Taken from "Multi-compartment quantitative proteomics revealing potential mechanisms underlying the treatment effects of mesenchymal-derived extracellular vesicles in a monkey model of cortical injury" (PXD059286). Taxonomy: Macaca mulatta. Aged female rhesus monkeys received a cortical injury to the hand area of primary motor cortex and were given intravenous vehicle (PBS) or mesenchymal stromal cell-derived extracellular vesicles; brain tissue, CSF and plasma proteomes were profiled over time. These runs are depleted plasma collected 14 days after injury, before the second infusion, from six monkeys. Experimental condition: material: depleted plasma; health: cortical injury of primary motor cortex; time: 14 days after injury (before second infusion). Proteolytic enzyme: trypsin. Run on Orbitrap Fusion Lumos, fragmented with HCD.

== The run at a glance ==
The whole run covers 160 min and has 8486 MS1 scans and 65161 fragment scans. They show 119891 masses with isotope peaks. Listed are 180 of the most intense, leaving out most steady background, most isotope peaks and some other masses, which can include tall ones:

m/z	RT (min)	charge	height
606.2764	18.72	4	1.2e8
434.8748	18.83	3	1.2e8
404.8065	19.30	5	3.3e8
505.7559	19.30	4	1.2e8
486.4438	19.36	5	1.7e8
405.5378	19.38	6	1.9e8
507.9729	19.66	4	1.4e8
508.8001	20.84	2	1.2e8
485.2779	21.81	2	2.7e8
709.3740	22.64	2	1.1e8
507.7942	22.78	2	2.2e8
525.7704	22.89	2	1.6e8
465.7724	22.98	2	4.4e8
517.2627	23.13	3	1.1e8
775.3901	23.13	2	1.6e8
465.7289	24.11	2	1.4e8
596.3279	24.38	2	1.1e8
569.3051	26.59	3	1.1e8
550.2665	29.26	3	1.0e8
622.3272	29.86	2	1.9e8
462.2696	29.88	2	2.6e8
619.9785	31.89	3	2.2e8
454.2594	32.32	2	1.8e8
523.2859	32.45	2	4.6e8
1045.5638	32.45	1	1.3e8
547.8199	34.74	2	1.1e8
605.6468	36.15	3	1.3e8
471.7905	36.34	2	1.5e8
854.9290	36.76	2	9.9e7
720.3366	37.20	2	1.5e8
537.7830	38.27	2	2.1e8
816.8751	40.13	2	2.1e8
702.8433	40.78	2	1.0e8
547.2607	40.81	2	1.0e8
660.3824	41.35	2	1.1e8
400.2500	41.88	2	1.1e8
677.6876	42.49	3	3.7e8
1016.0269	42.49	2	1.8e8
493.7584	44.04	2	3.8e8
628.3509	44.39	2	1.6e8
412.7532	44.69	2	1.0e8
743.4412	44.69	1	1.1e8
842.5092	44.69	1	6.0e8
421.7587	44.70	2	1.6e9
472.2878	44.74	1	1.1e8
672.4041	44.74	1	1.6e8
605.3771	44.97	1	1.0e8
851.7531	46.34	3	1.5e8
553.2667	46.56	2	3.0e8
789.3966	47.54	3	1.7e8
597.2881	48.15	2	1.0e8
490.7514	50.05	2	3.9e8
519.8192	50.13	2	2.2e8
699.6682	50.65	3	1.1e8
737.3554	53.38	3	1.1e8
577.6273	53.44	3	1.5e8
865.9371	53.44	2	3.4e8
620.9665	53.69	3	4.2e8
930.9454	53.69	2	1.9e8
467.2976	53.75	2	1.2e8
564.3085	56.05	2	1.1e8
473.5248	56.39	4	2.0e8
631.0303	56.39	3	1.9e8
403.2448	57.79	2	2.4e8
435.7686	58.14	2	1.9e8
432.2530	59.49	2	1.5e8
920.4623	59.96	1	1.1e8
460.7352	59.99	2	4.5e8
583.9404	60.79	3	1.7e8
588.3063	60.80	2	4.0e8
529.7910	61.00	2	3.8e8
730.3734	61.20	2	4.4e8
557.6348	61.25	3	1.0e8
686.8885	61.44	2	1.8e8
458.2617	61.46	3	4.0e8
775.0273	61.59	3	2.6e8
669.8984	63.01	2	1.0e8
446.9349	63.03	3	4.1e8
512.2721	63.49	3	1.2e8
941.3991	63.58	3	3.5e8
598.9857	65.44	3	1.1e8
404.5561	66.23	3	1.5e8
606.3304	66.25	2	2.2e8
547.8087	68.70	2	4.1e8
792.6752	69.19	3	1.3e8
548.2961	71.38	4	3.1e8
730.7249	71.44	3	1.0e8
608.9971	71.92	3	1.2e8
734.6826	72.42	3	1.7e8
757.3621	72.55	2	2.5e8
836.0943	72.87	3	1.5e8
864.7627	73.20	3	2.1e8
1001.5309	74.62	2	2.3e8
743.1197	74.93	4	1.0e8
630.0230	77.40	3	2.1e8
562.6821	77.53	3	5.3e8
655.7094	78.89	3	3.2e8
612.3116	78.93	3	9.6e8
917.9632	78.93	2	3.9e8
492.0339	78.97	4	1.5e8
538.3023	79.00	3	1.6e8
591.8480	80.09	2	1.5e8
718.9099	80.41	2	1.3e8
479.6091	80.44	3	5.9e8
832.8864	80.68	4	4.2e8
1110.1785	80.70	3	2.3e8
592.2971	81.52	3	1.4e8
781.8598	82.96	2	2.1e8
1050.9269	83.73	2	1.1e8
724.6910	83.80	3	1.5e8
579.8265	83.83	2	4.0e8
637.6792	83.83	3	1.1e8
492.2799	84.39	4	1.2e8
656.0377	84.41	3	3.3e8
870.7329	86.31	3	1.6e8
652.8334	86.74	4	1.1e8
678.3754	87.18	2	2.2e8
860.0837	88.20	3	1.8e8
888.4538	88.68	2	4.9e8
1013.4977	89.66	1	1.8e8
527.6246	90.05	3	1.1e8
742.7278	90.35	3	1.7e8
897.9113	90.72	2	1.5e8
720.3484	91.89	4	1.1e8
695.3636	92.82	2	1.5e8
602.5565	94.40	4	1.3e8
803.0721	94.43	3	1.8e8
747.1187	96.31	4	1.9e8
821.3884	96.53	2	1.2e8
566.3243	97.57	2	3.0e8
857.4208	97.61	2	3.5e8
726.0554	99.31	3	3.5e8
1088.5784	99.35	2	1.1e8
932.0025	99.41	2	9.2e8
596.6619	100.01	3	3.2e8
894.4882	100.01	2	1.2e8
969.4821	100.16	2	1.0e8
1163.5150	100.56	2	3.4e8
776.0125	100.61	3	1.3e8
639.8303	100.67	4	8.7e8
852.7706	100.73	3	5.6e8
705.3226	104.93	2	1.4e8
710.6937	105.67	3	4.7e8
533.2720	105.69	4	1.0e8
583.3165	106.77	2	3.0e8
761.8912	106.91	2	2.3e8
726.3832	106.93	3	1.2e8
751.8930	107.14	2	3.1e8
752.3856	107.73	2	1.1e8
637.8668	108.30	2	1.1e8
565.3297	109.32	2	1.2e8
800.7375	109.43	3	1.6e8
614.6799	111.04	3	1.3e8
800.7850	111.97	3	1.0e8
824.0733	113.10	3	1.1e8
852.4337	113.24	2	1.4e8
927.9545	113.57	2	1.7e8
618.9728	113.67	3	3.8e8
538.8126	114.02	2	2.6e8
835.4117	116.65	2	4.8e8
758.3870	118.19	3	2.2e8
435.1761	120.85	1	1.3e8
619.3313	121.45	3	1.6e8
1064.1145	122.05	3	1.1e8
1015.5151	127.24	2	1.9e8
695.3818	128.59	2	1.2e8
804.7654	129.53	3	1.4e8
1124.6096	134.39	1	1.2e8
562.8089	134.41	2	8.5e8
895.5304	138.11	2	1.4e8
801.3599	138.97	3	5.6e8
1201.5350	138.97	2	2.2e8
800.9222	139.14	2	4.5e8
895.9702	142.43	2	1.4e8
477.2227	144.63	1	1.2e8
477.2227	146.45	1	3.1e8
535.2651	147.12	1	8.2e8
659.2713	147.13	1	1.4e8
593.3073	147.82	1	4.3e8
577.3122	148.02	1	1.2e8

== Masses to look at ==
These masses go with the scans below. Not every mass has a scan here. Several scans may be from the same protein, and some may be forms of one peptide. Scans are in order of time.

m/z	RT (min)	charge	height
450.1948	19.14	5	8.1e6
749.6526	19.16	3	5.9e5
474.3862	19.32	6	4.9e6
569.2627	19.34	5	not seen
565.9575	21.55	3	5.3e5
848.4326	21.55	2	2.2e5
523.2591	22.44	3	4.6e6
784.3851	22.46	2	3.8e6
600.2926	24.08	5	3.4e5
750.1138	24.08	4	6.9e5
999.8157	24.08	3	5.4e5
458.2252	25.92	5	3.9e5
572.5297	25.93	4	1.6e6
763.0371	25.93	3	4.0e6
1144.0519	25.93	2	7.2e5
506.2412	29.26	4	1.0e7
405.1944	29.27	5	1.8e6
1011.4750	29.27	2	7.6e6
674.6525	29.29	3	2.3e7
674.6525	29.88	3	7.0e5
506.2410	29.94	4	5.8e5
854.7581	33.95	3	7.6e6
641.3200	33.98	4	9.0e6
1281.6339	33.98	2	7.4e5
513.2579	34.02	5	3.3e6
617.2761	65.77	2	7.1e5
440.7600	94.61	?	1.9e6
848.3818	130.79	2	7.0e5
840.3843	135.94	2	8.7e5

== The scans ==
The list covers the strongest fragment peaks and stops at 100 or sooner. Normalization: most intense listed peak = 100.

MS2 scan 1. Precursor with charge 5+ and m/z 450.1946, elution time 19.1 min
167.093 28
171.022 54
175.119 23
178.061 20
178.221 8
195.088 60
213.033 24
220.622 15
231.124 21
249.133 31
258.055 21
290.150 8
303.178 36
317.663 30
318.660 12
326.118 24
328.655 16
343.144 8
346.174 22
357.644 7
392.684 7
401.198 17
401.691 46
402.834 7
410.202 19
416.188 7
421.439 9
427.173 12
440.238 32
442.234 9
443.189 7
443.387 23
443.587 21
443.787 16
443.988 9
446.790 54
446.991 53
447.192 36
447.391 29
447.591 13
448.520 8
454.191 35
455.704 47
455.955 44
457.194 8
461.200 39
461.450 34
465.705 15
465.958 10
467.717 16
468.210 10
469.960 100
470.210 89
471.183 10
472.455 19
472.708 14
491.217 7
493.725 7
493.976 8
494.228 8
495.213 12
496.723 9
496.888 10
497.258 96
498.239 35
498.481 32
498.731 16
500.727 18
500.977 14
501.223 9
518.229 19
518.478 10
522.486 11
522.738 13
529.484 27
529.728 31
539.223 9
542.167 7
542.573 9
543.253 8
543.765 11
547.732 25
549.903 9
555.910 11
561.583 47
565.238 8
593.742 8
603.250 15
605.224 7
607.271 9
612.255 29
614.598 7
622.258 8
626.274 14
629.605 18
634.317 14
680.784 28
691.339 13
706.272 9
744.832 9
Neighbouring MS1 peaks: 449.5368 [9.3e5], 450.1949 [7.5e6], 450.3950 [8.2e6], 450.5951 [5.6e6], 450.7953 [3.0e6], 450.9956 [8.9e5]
Sequences that fit:
  C(+57.02)N(-17.03)LGHGHKHEC(+57.02)DQGHGHQR 70%
Source protein: Cystatin kininogen-type domain-containing protein (KNG1, G7MK69), if the peptide is right
Peaks accounted for:
* 175.119 = y1
* 220.622 = y3 2+
* 249.133 = y4 2+
* 258.055 = b2
* 303.178 = y2
* 317.663 = y5 2+
* 343.144 = a3
* 346.174 = y6 2+
* 401.691 = y7-NH3 2+
* 410.202 = y7 2+
* 440.238 = y3
* 446.790 = precursor-NH3 5+
* 446.991 = precursor-NH3 5+ isotope
* 447.192 = precursor-NH3 5+ 2nd isotope
* 447.391 = precursor-NH3 5+ 3rd isotope
* 454.191 = y11 3+
* 467.717 = y8 2+
* 496.888 = y12 3+
* 497.258 = y4
* 539.223 = y9-NH3 2+
* 542.167 = int. HEC(+57.02)D
* 542.573 = y13 3+
* 547.732 = y9 2+
* 561.583 = y14 3+
* 603.250 = b16 3+
* 607.271 = y15 3+
* 612.255 = y10 2+
* 626.274 = y16 3+
* 634.317 = y5
* 680.784 = y11 2+
* 691.339 = y6
* 706.272 = b12-NH3 2+
* 744.832 = y12 2+

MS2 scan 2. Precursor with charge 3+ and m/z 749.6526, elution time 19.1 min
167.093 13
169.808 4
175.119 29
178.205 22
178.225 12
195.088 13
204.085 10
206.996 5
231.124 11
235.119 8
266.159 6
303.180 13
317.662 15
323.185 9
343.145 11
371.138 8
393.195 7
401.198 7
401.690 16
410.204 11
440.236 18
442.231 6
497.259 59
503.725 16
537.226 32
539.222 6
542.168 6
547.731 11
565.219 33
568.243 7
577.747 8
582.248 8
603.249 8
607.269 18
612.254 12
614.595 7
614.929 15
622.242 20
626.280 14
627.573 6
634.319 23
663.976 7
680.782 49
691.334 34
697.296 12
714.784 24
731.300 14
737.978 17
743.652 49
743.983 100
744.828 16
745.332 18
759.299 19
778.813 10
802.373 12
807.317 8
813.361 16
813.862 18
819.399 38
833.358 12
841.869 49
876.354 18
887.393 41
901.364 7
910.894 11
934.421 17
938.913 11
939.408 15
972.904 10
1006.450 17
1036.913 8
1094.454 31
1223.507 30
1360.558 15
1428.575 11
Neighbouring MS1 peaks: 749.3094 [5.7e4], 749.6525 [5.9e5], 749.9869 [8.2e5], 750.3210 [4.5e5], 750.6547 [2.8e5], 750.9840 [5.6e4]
Sequences that fit:
  C(+57.02)N(-17.03)LGHGHKHEC(+57.02)DQGHGHQR 75%
Source protein: Cystatin kininogen-type domain-containing protein (KNG1, G7MK69), if the peptide is right
Peaks accounted for:
* 167.093 = int. GH-CO
* 175.119 = y1
* 195.088 = int. GH
* 303.180 = y2
* 317.662 = y5 2+
* 323.185 = int. GHK
* 343.145 = a3
* 371.138 = b3
* 401.690 = y7-NH3 2+
* 410.204 = y7 2+
* 440.236 = y3
* 497.259 = y4
* 503.725 = b9-H2O 2+
* 537.226 = a5
* 539.222 = y9-NH3 2+
* 542.168 = int. HEC(+57.02)D
* 547.731 = y9 2+
* 565.219 = b5
* 568.243 = b10-H2O 2+
* 603.249 = y10-H2O 2+
* 612.254 = y10 2+
* 622.242 = b6
* 626.280 = y16 3+
* 634.319 = y5
* 680.782 = y11 2+
* 691.334 = y6
* 714.784 = b12 2+
* 731.300 = a7
* 743.652 = precursor-H2O 3+
* 743.983 = precursor-NH3 3+
* 744.828 = y12 2+
* 745.332 = y12 2+ isotope
* 759.299 = b7
* 778.813 = b13 2+
* 802.373 = y7-NH3
* 807.317 = b14 2+
* 813.361 = y13 2+
* 813.862 = y13 2+ isotope
* 819.399 = y7
* 833.358 = y14-NH3 2+
* 841.869 = y14 2+
* 887.393 = b8
* 934.421 = y8
* 938.913 = y16 2+
* 939.408 = y16 2+ isotope
* 972.904 = b17 2+
* 1006.450 = b9-H2O
* 1036.913 = b18 2+
* 1094.454 = y9
* 1223.507 = y10
* 1360.558 = y11
* 1428.575 = b12

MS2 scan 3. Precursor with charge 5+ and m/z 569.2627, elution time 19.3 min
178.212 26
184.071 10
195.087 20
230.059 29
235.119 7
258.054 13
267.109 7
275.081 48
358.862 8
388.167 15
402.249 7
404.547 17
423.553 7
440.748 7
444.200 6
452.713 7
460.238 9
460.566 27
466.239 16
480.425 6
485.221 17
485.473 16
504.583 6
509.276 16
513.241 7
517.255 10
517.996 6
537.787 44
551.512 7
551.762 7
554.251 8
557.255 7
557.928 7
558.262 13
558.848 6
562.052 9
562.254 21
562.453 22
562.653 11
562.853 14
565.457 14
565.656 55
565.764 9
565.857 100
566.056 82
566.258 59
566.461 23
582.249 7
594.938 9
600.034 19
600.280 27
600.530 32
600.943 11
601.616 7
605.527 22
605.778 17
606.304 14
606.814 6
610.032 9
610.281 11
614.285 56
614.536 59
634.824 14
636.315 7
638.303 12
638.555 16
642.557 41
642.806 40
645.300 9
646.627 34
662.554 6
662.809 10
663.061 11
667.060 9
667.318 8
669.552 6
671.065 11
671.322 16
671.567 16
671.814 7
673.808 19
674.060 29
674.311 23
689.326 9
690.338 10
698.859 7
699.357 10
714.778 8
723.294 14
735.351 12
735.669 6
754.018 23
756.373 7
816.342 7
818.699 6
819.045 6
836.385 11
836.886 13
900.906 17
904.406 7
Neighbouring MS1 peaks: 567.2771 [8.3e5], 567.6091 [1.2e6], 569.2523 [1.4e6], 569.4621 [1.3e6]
Sequences that fit:
  C(+57.02)NLGHGHKHEC(+57.02)DQGHGHQRGHGLGR via the M+1 peak 99%
Source protein: Cystatin kininogen-type domain-containing protein (KNG1, G7MK69)
Peaks accounted for:
* 258.054 = b2-NH3
* 275.081 = b2
* 358.862 = y10 3+
* 388.167 = b3
* 402.249 = y4
* 404.547 = y11 3+
* 423.553 = y12 3+
* 440.748 = y8 2+
* 444.200 = b8-NH3 2+
* 452.713 = b8 2+
* 466.239 = y13 3+
* 504.583 = y14 3+
* 509.276 = y9 2+
* 537.787 = y10 2+
* 554.251 = a5
* 557.928 = y15 3+
* 558.262 = y15 3+ isotope
* 565.457 = precursor-H2O 5+
* 565.656 = precursor-NH3 5+
* 565.857 = precursor-NH3 5+ isotope
* 566.056 = precursor-NH3 5+ 2nd isotope
* 566.258 = precursor-NH3 5+ 3rd isotope
* 582.249 = b5
* 600.943 = y16 3+
* 634.824 = y12 2+
* 646.627 = y17 3+
* 689.326 = y18 3+
* 690.338 = y13-NH3 2+
* 698.859 = y13 2+
* 699.357 = y13 2+ isotope
* 714.778 = b12-NH3 2+
* 723.294 = b12 2+
* 754.018 = y20 3+
* 756.373 = y14 2+
* 818.699 = y22 3+
* 836.385 = y15 2+
* 836.886 = y15 2+ isotope
* 900.906 = y16 2+
* 904.406 = b8

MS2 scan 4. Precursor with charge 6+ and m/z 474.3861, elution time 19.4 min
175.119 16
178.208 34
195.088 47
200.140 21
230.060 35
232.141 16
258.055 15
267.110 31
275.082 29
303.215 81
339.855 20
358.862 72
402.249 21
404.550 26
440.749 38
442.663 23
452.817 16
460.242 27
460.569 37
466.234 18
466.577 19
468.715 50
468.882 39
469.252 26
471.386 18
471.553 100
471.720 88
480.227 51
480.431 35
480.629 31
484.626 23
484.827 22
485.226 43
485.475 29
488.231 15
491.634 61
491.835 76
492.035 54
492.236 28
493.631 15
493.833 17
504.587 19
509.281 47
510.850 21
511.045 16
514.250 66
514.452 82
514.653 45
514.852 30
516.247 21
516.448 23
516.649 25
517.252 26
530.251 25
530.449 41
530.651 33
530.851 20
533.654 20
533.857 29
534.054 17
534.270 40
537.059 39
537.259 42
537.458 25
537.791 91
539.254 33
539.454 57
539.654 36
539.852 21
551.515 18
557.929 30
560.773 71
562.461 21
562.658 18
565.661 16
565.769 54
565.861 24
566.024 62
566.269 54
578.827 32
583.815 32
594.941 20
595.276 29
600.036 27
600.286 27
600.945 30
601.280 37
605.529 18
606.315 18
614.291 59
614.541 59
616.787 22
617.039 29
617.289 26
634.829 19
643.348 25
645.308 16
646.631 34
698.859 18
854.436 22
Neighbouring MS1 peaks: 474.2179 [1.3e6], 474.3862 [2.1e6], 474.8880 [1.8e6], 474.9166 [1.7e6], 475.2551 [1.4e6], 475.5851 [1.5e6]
Sequences that fit:
  C(+57.02)NLGHGHKHEC(+57.02)DQGHGHQRGHGLGR 99%
Source protein: Cystatin kininogen-type domain-containing protein (KNG1, G7MK69)
Peaks accounted for:
* 175.119 = y1
* 232.141 = y2
* 258.055 = b2-NH3
* 275.082 = b2
* 339.855 = y9 3+
* 358.862 = y10 3+
* 402.249 = y4
* 404.550 = y11 3+
* 440.749 = y8 2+
* 460.242 = int. HGHK
* 471.386 = precursor-H2O 6+
* 471.553 = precursor-NH3 6+
* 471.720 = precursor-NH3 6+ isotope
* 504.587 = y14 3+
* 509.281 = y9 2+
* 537.791 = y10 2+
* 557.929 = y15 3+
* 600.945 = y16 3+
* 601.280 = y16 3+ isotope
* 606.315 = y11 2+
* 634.829 = y12 2+
* 646.631 = y17 3+
* 698.859 = y13 2+

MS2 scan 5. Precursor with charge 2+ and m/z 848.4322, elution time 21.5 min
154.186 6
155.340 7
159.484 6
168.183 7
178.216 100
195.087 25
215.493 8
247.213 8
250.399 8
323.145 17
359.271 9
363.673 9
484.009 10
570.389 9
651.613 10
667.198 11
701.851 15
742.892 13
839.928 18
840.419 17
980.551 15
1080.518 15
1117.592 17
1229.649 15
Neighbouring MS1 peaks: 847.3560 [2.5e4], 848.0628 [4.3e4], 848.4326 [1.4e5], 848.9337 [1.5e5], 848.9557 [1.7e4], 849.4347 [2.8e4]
Sequences that fit:
  GHQQQHGLGHGHKFK 90%
Source protein: Cystatin kininogen-type domain-containing protein (KNG1, G7MK69)
Peaks accounted for:
* 195.087 = b2
* 323.145 = b3
* 701.851 = b13 2+
* 742.892 = y13-NH3 2+
* 839.928 = precursor-NH3 2+
* 980.551 = y9
* 1080.518 = b10
* 1117.592 = y10

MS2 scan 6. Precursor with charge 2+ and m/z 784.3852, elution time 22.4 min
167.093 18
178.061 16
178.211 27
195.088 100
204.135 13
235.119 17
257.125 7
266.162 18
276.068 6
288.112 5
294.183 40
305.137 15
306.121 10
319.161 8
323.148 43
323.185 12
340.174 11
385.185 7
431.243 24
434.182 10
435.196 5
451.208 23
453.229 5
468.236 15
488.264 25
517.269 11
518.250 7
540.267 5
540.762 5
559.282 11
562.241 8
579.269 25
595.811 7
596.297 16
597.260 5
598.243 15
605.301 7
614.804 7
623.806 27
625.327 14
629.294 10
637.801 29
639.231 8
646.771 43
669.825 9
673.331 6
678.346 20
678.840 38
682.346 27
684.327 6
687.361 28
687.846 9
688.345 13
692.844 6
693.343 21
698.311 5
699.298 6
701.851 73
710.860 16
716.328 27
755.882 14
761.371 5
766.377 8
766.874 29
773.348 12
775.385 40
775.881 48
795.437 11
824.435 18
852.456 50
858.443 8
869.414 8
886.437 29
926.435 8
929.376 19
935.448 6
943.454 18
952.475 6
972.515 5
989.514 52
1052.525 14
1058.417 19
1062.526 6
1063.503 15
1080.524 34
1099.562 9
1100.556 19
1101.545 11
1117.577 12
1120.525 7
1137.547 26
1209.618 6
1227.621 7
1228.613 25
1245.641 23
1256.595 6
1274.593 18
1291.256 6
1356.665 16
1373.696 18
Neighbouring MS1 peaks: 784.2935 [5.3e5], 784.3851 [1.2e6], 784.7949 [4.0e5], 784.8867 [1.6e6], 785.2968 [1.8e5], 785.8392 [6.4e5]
Against scan 5, this peptide measures about 128.09 Da lighter. Recurring here: that scan's b2, b3, b10 and b13 2+. Shifted by that mass: scan 5's y9 to 852.456 (y8 here), y10 to 989.514 (y9 here).
Sequences that fit:
  GHQQQHGLGHGHKF 99%
Source protein: Cystatin kininogen-type domain-containing protein (KNG1, G7MK69)
Peaks accounted for:
* 167.093 = a2
* 195.088 = b2
* 257.125 = int. QQ
* 266.162 = int. HK
* 294.183 = y2
* 305.137 = b3-H2O
* 306.121 = b3-NH3
* 323.148 = b3
* 323.185 = int. GHK
* 385.185 = int. QQQ
* 431.243 = y3
* 434.182 = b4-NH3
* 451.208 = b4
* 488.264 = y4
* 540.762 = b10 2+
* 559.282 = y10 2+
* 562.241 = b5-NH3
* 579.269 = b5
* 614.804 = y11-NH3 2+
* 625.327 = y5
* 629.294 = b12-NH3 2+
* 637.801 = b12 2+
* 678.840 = y12-NH3 2+
* 682.346 = y6
* 687.361 = y12 2+
* 692.844 = b13-H2O 2+
* 693.343 = b13-NH3 2+
* 698.311 = b6-H2O
* 699.298 = b6-NH3
* 701.851 = b13 2+
* 716.328 = b6
* 755.882 = y13 2+
* 773.348 = b7
* 775.385 = precursor-H2O 2+
* 775.881 = precursor-NH3 2+
* 795.437 = y7
* 852.456 = y8
* 858.443 = a8
* 869.414 = b8-NH3
* 886.437 = b8
* 926.435 = b9-NH3
* 943.454 = b9
* 989.514 = y9
* 1052.525 = a10
* 1063.503 = b10-NH3
* 1080.524 = b10
* 1100.556 = y10-NH3
* 1117.577 = y10
* 1120.525 = b11-NH3
* 1137.547 = b11
* 1228.613 = y11-NH3
* 1245.641 = y11
* 1256.595 = b12-H2O
* 1274.593 = b12
* 1356.665 = y12-NH3
* 1373.696 = y12

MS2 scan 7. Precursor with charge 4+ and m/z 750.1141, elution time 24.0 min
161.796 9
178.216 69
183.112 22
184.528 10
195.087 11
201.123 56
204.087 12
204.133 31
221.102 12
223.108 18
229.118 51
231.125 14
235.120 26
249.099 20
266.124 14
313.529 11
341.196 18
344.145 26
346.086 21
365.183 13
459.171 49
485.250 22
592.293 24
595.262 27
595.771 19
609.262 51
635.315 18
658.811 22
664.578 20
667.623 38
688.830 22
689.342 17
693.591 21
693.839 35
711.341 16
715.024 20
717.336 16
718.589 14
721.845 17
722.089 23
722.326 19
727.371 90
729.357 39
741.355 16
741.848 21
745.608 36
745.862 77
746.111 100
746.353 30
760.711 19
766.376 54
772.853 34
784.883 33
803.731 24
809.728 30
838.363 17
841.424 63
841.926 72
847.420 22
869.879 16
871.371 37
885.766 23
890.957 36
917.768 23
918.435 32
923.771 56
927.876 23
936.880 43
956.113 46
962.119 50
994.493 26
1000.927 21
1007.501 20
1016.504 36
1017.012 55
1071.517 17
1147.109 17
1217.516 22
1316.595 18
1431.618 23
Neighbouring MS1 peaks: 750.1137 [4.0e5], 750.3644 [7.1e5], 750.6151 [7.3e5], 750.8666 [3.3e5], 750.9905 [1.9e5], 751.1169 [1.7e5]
Sequences that fit:
  LDDDLEHQGGHVLDHGHKHKHGHGHGK 99%
Source protein: Cystatin kininogen-type domain-containing protein (KNG1, G7MK69)
Peaks accounted for:
* 195.087 = int. GH
* 201.123 = a2
* 204.133 = y2
* 229.118 = b2
* 266.124 = int. HQ
* 341.196 = y3
* 344.145 = b3
* 346.086 = int. DDD
* 365.183 = y7 2+
* 459.171 = b4
* 485.250 = y13 3+
* 592.293 = y6
* 609.262 = b11 2+
* 721.845 = y26 4+
* 722.089 = y26 4+ isotope
* 727.371 = y13 2+
* 729.357 = y7
* 745.608 = precursor-H2O 4+
* 745.862 = precursor-NH3 4+
* 746.111 = precursor-NH3 4+ isotope
* 766.376 = y21 3+
* 772.853 = b14 2+
* 784.883 = y14 2+
* 838.363 = b7
* 841.424 = y15 2+
* 841.926 = y15 2+ isotope
* 869.879 = b16 2+
* 890.957 = y16 2+
* 923.771 = y25 3+
* 962.119 = y26 3+
* 994.493 = y9
* 1007.501 = y19-H2O 2+
* 1016.504 = y19 2+
* 1017.012 = y19 2+ isotope
* 1217.516 = b11
* 1316.595 = b12

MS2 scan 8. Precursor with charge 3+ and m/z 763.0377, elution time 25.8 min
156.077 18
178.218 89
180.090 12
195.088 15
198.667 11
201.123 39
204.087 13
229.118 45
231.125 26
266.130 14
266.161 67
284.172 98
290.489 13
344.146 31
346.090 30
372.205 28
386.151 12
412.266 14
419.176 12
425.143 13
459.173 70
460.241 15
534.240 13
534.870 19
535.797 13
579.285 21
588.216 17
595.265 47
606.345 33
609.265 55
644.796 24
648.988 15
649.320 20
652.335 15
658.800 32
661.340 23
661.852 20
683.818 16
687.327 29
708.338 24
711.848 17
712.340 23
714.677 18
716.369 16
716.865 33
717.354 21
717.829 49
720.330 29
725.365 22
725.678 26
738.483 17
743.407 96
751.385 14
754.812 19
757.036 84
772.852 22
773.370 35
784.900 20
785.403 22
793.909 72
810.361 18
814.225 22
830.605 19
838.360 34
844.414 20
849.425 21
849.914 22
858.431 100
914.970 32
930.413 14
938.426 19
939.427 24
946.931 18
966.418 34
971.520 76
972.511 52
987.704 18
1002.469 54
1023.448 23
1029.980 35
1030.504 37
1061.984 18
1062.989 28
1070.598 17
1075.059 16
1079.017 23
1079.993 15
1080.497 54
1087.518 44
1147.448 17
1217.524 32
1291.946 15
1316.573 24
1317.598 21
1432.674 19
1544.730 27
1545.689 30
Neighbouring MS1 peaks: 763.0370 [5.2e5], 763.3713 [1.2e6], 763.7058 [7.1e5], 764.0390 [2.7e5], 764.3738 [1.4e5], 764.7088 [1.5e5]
Relative to scan 7, the neutral mass is about 710.34 Da lighter. Recurring here: scan 7's b2, b3, b4, b7, b11, b11 2+, b12 and b14 2+. Shifted by that mass, divided by the ion's charge: that scan's y13 2+ to 372.205 (y6 2+ here), y16 2+ to 535.797 (y9 2+ here), y19 2+ to 661.340 (y12 2+ here).
Sequences that fit:
  LDDDLEHQGGHVLDHGHKHK 99%
Source protein: Cystatin kininogen-type domain-containing protein (KNG1, G7MK69)
Peaks accounted for:
* 195.088 = int. GH
* 201.123 = a2
* 229.118 = b2
* 266.161 = y2-H2O
* 284.172 = y2
* 344.146 = b3
* 346.090 = int. DDD
* 372.205 = y6 2+
* 412.266 = y3
* 459.173 = b4
* 460.241 = int. HGHK
* 535.797 = y9 2+
* 606.345 = y5
* 609.265 = b11 2+
* 652.335 = y12-H2O 2+
* 658.800 = b12 2+
* 661.340 = y12 2+
* 716.369 = y13-H2O 2+
* 716.865 = y13-NH3 2+
* 725.365 = y13 2+
* 743.407 = y6
* 757.036 = precursor-H2O 3+
* 772.852 = b14 2+
* 784.900 = y14-H2O 2+
* 785.403 = y14-NH3 2+
* 793.909 = y14 2+
* 810.361 = a7
* 838.360 = b7
* 849.425 = y15-H2O 2+
* 849.914 = y15-NH3 2+
* 858.431 = y7
* 914.970 = y16 2+
* 938.426 = b17 2+
* 966.418 = b8
* 971.520 = y8
* 1002.469 = b18 2+
* 1023.448 = b9
* 1029.980 = y18 2+
* 1061.984 = b19-H2O 2+
* 1070.598 = y9
* 1079.017 = y19-NH3 2+
* 1087.518 = y19 2+
* 1217.524 = b11
* 1316.573 = b12

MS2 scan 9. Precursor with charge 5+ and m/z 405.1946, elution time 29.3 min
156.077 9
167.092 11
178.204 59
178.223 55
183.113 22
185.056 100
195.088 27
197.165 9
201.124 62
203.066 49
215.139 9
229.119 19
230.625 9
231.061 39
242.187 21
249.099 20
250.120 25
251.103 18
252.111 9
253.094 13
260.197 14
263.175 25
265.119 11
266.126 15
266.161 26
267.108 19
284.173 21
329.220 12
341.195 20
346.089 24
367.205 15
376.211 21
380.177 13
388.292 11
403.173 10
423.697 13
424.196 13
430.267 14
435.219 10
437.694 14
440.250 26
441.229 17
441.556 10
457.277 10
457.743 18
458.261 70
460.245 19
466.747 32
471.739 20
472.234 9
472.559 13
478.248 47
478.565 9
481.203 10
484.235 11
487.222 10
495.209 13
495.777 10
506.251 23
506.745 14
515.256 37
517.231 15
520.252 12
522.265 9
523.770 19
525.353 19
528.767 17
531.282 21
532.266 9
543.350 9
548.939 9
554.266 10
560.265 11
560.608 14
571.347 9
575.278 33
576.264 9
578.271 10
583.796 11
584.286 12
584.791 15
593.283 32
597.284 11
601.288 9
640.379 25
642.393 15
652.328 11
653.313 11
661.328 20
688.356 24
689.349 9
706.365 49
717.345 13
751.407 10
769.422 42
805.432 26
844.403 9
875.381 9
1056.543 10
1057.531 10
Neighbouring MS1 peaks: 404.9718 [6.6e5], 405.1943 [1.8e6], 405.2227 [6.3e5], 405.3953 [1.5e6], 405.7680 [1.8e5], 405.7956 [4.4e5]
Relative to scan 8, the neutral mass is about 265.15 Da lighter. The peaks in common include that scan's b2 and y2. Moved by the same mass: scan 8's y5 to 341.195 (y3 here), y6 to 478.248 (y4 here), y7 to 593.283 (y5 here), y8 to 706.365 (y6 here), y9 to 805.432 (y7 here).
Sequences that fit:
  LDDDLEHQGGHVLDHGHK 99%
Source protein: Cystatin kininogen-type domain-containing protein (KNG1, G7MK69)
Peaks accounted for:
* 201.124 = a2
* 229.119 = b2
* 252.111 = int. GGH
* 266.161 = y2-H2O
* 284.173 = y2
* 341.195 = y3
* 346.089 = int. DDD
* 441.229 = y12 3+
* 460.245 = y4-H2O
* 478.248 = y4
* 484.235 = y13 3+
* 520.252 = y10-NH3 2+
* 528.767 = y10 2+
* 560.265 = y15 3+
* 575.278 = y5-H2O
* 576.264 = y5-NH3
* 583.796 = y11-H2O 2+
* 584.286 = y11-NH3 2+
* 584.791 = y11-NH3 2+ isotope
* 593.283 = y5
* 652.328 = y12-H2O 2+
* 661.328 = y12 2+
* 688.356 = y6-H2O
* 689.349 = y6-NH3
* 706.365 = y6
* 717.345 = y13-NH3 2+
* 805.432 = y7
* 1056.543 = y10

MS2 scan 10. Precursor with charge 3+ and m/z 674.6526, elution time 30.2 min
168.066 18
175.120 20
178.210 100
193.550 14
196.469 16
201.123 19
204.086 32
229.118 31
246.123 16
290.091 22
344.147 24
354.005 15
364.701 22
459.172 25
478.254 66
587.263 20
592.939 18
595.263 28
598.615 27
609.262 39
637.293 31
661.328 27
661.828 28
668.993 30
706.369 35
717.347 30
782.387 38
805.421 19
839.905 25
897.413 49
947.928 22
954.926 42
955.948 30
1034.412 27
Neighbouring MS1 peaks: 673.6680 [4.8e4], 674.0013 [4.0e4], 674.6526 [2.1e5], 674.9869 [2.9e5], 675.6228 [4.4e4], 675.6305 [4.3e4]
Same neutral mass as scan 9, at another charge. The peaks in common include that scan's b2, y4, y6, y7 and y12 2+.
Sequences that fit:
  LDDDLEHQGGHVLDHGHK 90%
Source protein: Cystatin kininogen-type domain-containing protein (KNG1, G7MK69)
Peaks accounted for:
* 201.123 = a2
* 229.118 = b2
* 344.147 = b3
* 459.172 = b4
* 478.254 = y4
* 598.615 = y16 3+
* 609.262 = b11 2+
* 661.328 = y12 2+
* 661.828 = y12 2+ isotope
* 706.369 = y6
* 717.347 = y13-NH3 2+
* 782.387 = y14 2+
* 805.421 = y7
* 839.905 = y15 2+
* 897.413 = y16 2+
* 954.926 = y17 2+

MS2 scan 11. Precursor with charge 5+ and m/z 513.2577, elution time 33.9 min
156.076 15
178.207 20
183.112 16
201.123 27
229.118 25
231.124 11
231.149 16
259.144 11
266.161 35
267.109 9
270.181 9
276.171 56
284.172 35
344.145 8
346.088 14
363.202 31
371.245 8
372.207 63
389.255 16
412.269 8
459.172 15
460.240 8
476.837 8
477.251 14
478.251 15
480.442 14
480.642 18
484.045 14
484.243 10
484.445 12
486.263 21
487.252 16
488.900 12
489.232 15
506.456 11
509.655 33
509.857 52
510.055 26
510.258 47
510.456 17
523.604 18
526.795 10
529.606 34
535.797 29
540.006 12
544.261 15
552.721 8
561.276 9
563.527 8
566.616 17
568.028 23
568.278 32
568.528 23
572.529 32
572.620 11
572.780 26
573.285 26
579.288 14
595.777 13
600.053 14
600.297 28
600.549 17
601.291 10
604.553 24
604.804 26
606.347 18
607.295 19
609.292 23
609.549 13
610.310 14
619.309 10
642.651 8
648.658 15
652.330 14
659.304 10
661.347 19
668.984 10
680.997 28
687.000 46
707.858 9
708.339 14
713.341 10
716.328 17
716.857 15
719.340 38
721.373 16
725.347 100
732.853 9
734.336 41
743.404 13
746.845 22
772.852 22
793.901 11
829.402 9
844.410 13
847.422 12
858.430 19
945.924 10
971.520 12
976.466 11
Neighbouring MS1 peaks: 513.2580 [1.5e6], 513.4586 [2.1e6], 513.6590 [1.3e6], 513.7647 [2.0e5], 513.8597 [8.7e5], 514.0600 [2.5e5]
Relative to scan 8, the neutral mass is about 275.16 Da heavier. Shared peaks include scan 8's y5, y6, y6 2+, y7, y8, y9 2+, y12 2+ and y14 2+. Shifted by that mass, divided by the ion's charge: scan 8's b3 to 619.309 (b5 here), b4 to 734.336 (b6 here), b11 2+ to 746.845 (b13 2+ here).
Sequences that fit:
  FKLDDDLEHQGGHVLDHGHKHK 99%
Source protein: Cystatin kininogen-type domain-containing protein (KNG1, G7MK69)
Peaks accounted for:
* 201.123 = int. LD-CO
* 229.118 = int. LD
* 259.144 = b2-NH3
* 266.161 = y2-H2O
* 267.109 = int. EH
* 276.171 = b2
* 284.172 = y2
* 344.145 = int. LDD
* 346.088 = int. DDD
* 371.245 = b3-H2O
* 372.207 = y6 2+
* 389.255 = b3
* 412.269 = y3
* 459.172 = int. LDDD
* 460.240 = int. HGHK
* 486.263 = y8 2+
* 487.252 = b4-NH3
* 509.655 = precursor-H2O 5+
* 509.857 = precursor-NH3 5+
* 510.055 = precursor-NH3 5+ isotope
* 510.258 = precursor-NH3 5+ 2nd isotope
* 510.456 = precursor-NH3 5+ 3rd isotope
* 526.795 = y9-H2O 2+
* 529.606 = y14 3+
* 535.797 = y9 2+
* 572.620 = y15 3+
* 606.347 = y5
* 607.295 = b16 3+
* 610.310 = y16 3+
* 619.309 = b5
* 648.658 = y17 3+
* 661.347 = y12 2+
* 687.000 = y18 3+
* 716.328 = b6-H2O
* 716.857 = y13-NH3 2+
* 725.347 = y19 3+
* 734.336 = b6
* 743.404 = y6
* 746.845 = b13 2+
* 793.901 = y14 2+
* 829.402 = b7-H2O
* 844.410 = b15-NH3 2+
* 847.422 = b7
* 858.430 = y7
* 971.520 = y8
* 976.466 = b8

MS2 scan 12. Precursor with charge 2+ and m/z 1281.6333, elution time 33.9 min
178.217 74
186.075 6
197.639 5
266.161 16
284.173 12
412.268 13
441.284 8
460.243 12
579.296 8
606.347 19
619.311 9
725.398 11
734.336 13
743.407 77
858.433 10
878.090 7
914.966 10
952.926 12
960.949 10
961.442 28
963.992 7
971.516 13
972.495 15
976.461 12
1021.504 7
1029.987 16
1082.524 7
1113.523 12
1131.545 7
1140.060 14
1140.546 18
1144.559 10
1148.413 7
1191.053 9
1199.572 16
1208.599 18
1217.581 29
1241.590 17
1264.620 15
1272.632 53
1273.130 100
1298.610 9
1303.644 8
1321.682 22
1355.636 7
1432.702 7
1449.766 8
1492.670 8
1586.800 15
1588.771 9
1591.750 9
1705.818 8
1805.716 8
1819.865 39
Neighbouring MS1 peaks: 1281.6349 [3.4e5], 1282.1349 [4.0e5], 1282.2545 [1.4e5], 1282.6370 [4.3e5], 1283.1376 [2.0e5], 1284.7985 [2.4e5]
Same neutral mass as scan 11, in a different charge state and at about the same time. The peaks in common include scan 11's b6, b8, y2, y3, y5, y6, y7 and y8.
Sequences that fit:
  FKLDDDLEHQGGHVLDHGHKHK 98%
Source protein: Cystatin kininogen-type domain-containing protein (KNG1, G7MK69)
Peaks accounted for:
* 266.161 = y2-H2O
* 284.173 = y2
* 412.268 = y3
* 460.243 = int. HGHK
* 606.347 = y5
* 619.311 = b5
* 734.336 = b6
* 743.407 = y6
* 858.433 = y7
* 914.966 = y16 2+
* 971.516 = y8
* 972.495 = y17 2+
* 976.461 = b8
* 1029.987 = y18 2+
* 1113.523 = b9
* 1131.545 = b20-NH3 2+
* 1140.060 = b20 2+
* 1199.572 = b21-H2O 2+
* 1208.599 = b21 2+
* 1241.590 = b10
* 1272.632 = precursor-H2O 2+
* 1273.130 = precursor-NH3 2+
* 1298.610 = b11
* 1321.682 = y12
* 1355.636 = b12
* 1432.702 = y13-NH3
* 1449.766 = y13
* 1492.670 = b13
* 1586.800 = y14
* 1591.750 = b14
* 1819.865 = b16

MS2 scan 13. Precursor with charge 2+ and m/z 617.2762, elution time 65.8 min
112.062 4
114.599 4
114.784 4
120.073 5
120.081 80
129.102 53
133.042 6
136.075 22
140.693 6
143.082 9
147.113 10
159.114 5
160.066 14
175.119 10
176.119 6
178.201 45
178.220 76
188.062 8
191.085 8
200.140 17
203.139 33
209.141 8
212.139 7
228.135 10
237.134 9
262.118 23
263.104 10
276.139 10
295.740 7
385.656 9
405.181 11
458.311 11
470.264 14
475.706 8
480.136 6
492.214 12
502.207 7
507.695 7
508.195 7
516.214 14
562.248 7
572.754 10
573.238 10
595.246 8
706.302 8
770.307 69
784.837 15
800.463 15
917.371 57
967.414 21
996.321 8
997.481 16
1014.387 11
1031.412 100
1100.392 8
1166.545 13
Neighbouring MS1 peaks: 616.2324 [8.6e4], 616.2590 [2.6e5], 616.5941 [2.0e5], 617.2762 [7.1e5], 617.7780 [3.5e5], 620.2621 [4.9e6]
Sequences that fit:
  M(+15.99)KESYDFNLA 99%
Source protein: Cystatin kininogen-type domain-containing protein (KNG1, G7MK69)
Peaks accounted for:
* 120.081 = Imm-F
* 136.075 = Imm-Y
* 200.140 = int. NL-CO
* 203.139 = y2
* 212.139 = b2-CH4SO
* 228.135 = int. NL
* 262.118 = int. FN
* 263.104 = int. DF
* 276.139 = b2
* 385.656 = b6 2+
* 405.181 = b3
* 492.214 = b4
* 507.695 = b8-NH3 2+
* 508.195 = b8-NH3 2+ isotope
* 516.214 = b8 2+
* 562.248 = y5-NH3
* 572.754 = b9 2+
* 706.302 = b6-CH4SO
* 770.307 = b6
* 917.371 = b7
* 967.414 = b8-CH4SO
* 1014.387 = b8-NH3
* 1031.412 = b8

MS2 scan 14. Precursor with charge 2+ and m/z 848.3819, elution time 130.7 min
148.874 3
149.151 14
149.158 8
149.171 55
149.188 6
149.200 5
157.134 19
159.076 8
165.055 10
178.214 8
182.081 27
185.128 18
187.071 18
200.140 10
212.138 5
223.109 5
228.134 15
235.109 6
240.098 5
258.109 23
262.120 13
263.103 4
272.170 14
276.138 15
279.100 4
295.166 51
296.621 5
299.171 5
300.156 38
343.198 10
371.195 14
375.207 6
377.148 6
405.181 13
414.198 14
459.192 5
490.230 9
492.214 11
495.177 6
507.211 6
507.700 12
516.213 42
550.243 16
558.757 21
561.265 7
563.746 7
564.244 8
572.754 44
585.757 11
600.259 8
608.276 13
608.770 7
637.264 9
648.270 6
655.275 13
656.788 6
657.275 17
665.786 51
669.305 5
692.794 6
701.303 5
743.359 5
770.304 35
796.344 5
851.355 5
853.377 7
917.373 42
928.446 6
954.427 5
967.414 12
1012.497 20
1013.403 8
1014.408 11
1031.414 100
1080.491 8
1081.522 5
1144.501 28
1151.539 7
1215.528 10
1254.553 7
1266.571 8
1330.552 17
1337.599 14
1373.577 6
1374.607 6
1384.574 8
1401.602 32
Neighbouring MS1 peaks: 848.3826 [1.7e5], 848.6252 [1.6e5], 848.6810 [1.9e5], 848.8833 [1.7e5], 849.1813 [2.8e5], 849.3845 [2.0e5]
Against scan 13, this peptide measures about 462.21 Da heavier. Shared peaks include that scan's b2, b3, b4, b6, b7, b8, b8 2+ and b9 2+.
Sequences that fit:
  M(+15.99)KESYDFNLADALY 99%
Source protein: Cystatin kininogen-type domain-containing protein (KNG1, G7MK69)
Peaks accounted for:
* 157.134 = int. LA-CO
* 159.076 = int. AD-CO
* 182.081 = y1
* 185.128 = int. LA
* 187.071 = int. AD
* 200.140 = int. NL-CO
* 212.138 = b2-CH4SO
* 228.134 = int. NL
* 235.109 = int. DF-CO
* 258.109 = int. ADA
* 262.120 = int. FN
* 263.103 = int. DF
* 276.138 = b2
* 279.100 = int. YD
* 295.166 = y2
* 299.171 = int. NLA
* 300.156 = int. LAD
* 371.195 = int. LADA
* 377.148 = int. DFN
* 405.181 = b3
* 414.198 = int. NLAD
* 459.192 = b7 2+
* 490.230 = int. DFNL
* 492.214 = b4
* 495.177 = int. ESYD
* 507.211 = b8-H2O 2+
* 507.700 = b8-NH3 2+
* 516.213 = b8 2+
* 563.746 = b9-H2O 2+
* 564.244 = b9-NH3 2+
* 572.754 = b9 2+
* 608.276 = b10 2+
* 637.264 = b5-H2O
* 655.275 = b5
* 657.275 = b11-NH3 2+
* 665.786 = b11 2+
* 692.794 = b12-NH3 2+
* 701.303 = b12 2+
* 770.304 = b6
* 853.377 = b7-CH4SO
* 917.373 = b7
* 967.414 = b8-CH4SO
* 1013.403 = b8-H2O
* 1031.414 = b8
* 1144.501 = b9
* 1151.539 = b10-CH4SO
* 1215.528 = b10
* 1266.571 = b11-CH4SO
* 1337.599 = b12-CH4SO
* 1384.574 = b12-NH3
* 1401.602 = b12

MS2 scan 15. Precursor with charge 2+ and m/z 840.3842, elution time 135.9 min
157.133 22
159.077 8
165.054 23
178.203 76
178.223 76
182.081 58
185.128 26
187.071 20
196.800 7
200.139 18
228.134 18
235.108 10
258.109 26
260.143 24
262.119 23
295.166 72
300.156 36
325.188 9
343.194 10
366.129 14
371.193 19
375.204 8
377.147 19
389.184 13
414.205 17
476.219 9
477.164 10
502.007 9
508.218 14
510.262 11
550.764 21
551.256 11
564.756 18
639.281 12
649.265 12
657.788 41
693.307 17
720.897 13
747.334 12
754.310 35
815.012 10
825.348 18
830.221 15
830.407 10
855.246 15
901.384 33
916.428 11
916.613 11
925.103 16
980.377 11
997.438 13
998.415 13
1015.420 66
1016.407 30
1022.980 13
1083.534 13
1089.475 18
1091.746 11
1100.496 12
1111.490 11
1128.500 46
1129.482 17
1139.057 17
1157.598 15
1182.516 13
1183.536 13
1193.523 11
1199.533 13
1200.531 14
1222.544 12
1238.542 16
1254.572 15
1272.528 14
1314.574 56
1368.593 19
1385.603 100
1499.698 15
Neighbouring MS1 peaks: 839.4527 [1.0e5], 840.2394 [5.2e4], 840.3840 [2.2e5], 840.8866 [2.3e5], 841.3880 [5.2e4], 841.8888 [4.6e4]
Against scan 14, this peptide measures about 16.00 Da lighter. Recurring here: scan 14's y1 and y2. Moved by the same mass: that scan's b2 to 260.143, b3 to 389.184, b4 to 476.219, b5 to 639.281, b6 to 754.310.
Sequences that fit:
  MKESYDFNLADALY 99%
Source protein: Cystatin kininogen-type domain-containing protein (KNG1, G7MK69)
Peaks accounted for:
* 157.133 = int. LA-CO
* 159.077 = int. AD-CO
* 182.081 = y1
* 185.128 = int. LA
* 187.071 = int. AD
* 200.139 = int. NL-CO
* 228.134 = int. NL
* 258.109 = int. ADA
* 260.143 = b2
* 262.119 = int. FN
* 295.166 = y2
* 300.156 = int. LAD
* 366.129 = int. SYD
* 371.193 = int. LADA
* 375.204 = int. FNL
* 377.147 = int. DFN
* 389.184 = b3
* 476.219 = b4
* 508.218 = b8 2+
* 564.756 = b9 2+
* 639.281 = b5
* 657.788 = b11 2+
* 693.307 = b12 2+
* 754.310 = b6
* 901.384 = b7
* 1015.420 = b8
* 1111.490 = b9-NH3
* 1128.500 = b9
* 1182.516 = b10-NH3
* 1199.533 = b10
* 1200.531 = b10 isotope
* 1314.574 = b11
* 1368.593 = b12-NH3
* 1385.603 = b12

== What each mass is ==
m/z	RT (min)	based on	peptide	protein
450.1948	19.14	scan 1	C(+57.02)N(-17.03)LGHGHKHEC(+57.02)DQGHGHQR (uncertain)	KNG1, if the peptide is right
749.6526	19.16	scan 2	C(+57.02)N(-17.03)LGHGHKHEC(+57.02)DQGHGHQR (uncertain)	KNG1, if the peptide is right
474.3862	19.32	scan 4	C(+57.02)NLGHGHKHEC(+57.02)DQGHGHQRGHGLGR	KNG1
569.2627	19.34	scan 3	C(+57.02)NLGHGHKHEC(+57.02)DQGHGHQRGHGLGR via the M+1 peak	KNG1
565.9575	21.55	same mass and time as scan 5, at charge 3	GHQQQHGLGHGHKFK	KNG1
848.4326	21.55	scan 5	GHQQQHGLGHGHKFK	KNG1
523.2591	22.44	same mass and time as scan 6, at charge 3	GHQQQHGLGHGHKF	KNG1
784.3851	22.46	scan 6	GHQQQHGLGHGHKF	KNG1
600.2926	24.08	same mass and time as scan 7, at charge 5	LDDDLEHQGGHVLDHGHKHKHGHGHGK	KNG1
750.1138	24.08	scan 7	LDDDLEHQGGHVLDHGHKHKHGHGHGK	KNG1
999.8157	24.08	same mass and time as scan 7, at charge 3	LDDDLEHQGGHVLDHGHKHKHGHGHGK	KNG1
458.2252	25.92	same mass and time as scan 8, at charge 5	LDDDLEHQGGHVLDHGHKHK	KNG1
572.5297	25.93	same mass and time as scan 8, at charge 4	LDDDLEHQGGHVLDHGHKHK	KNG1
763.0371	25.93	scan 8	LDDDLEHQGGHVLDHGHKHK	KNG1
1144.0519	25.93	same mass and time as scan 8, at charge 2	LDDDLEHQGGHVLDHGHKHK	KNG1
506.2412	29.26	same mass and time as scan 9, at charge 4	LDDDLEHQGGHVLDHGHK	KNG1
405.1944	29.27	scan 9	LDDDLEHQGGHVLDHGHK	KNG1
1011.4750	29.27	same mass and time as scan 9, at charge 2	LDDDLEHQGGHVLDHGHK	KNG1
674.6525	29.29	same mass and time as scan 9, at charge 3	LDDDLEHQGGHVLDHGHK	KNG1
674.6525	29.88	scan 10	LDDDLEHQGGHVLDHGHK	KNG1
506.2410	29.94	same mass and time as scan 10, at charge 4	LDDDLEHQGGHVLDHGHK	KNG1
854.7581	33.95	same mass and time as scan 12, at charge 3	FKLDDDLEHQGGHVLDHGHKHK	KNG1
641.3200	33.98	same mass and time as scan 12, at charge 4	FKLDDDLEHQGGHVLDHGHKHK	KNG1
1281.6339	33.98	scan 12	FKLDDDLEHQGGHVLDHGHKHK	KNG1
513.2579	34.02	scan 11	FKLDDDLEHQGGHVLDHGHKHK	KNG1
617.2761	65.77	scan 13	M(+15.99)KESYDFNLA	KNG1
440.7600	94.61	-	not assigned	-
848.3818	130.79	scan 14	M(+15.99)KESYDFNLADALY	KNG1
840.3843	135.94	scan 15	MKESYDFNLADALY	KNG1

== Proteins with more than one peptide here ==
- Scans 3, 4, 5, 6, 7, 8, 9, 10, 11, 12, 13, 14 and 15: 9 peptides of Cystatin kininogen-type domain-containing protein (KNG1, G7MK69). These scans cover residues 439-505 and 631-644 of its 644 residues. Scans 1 and 2 may belong here too.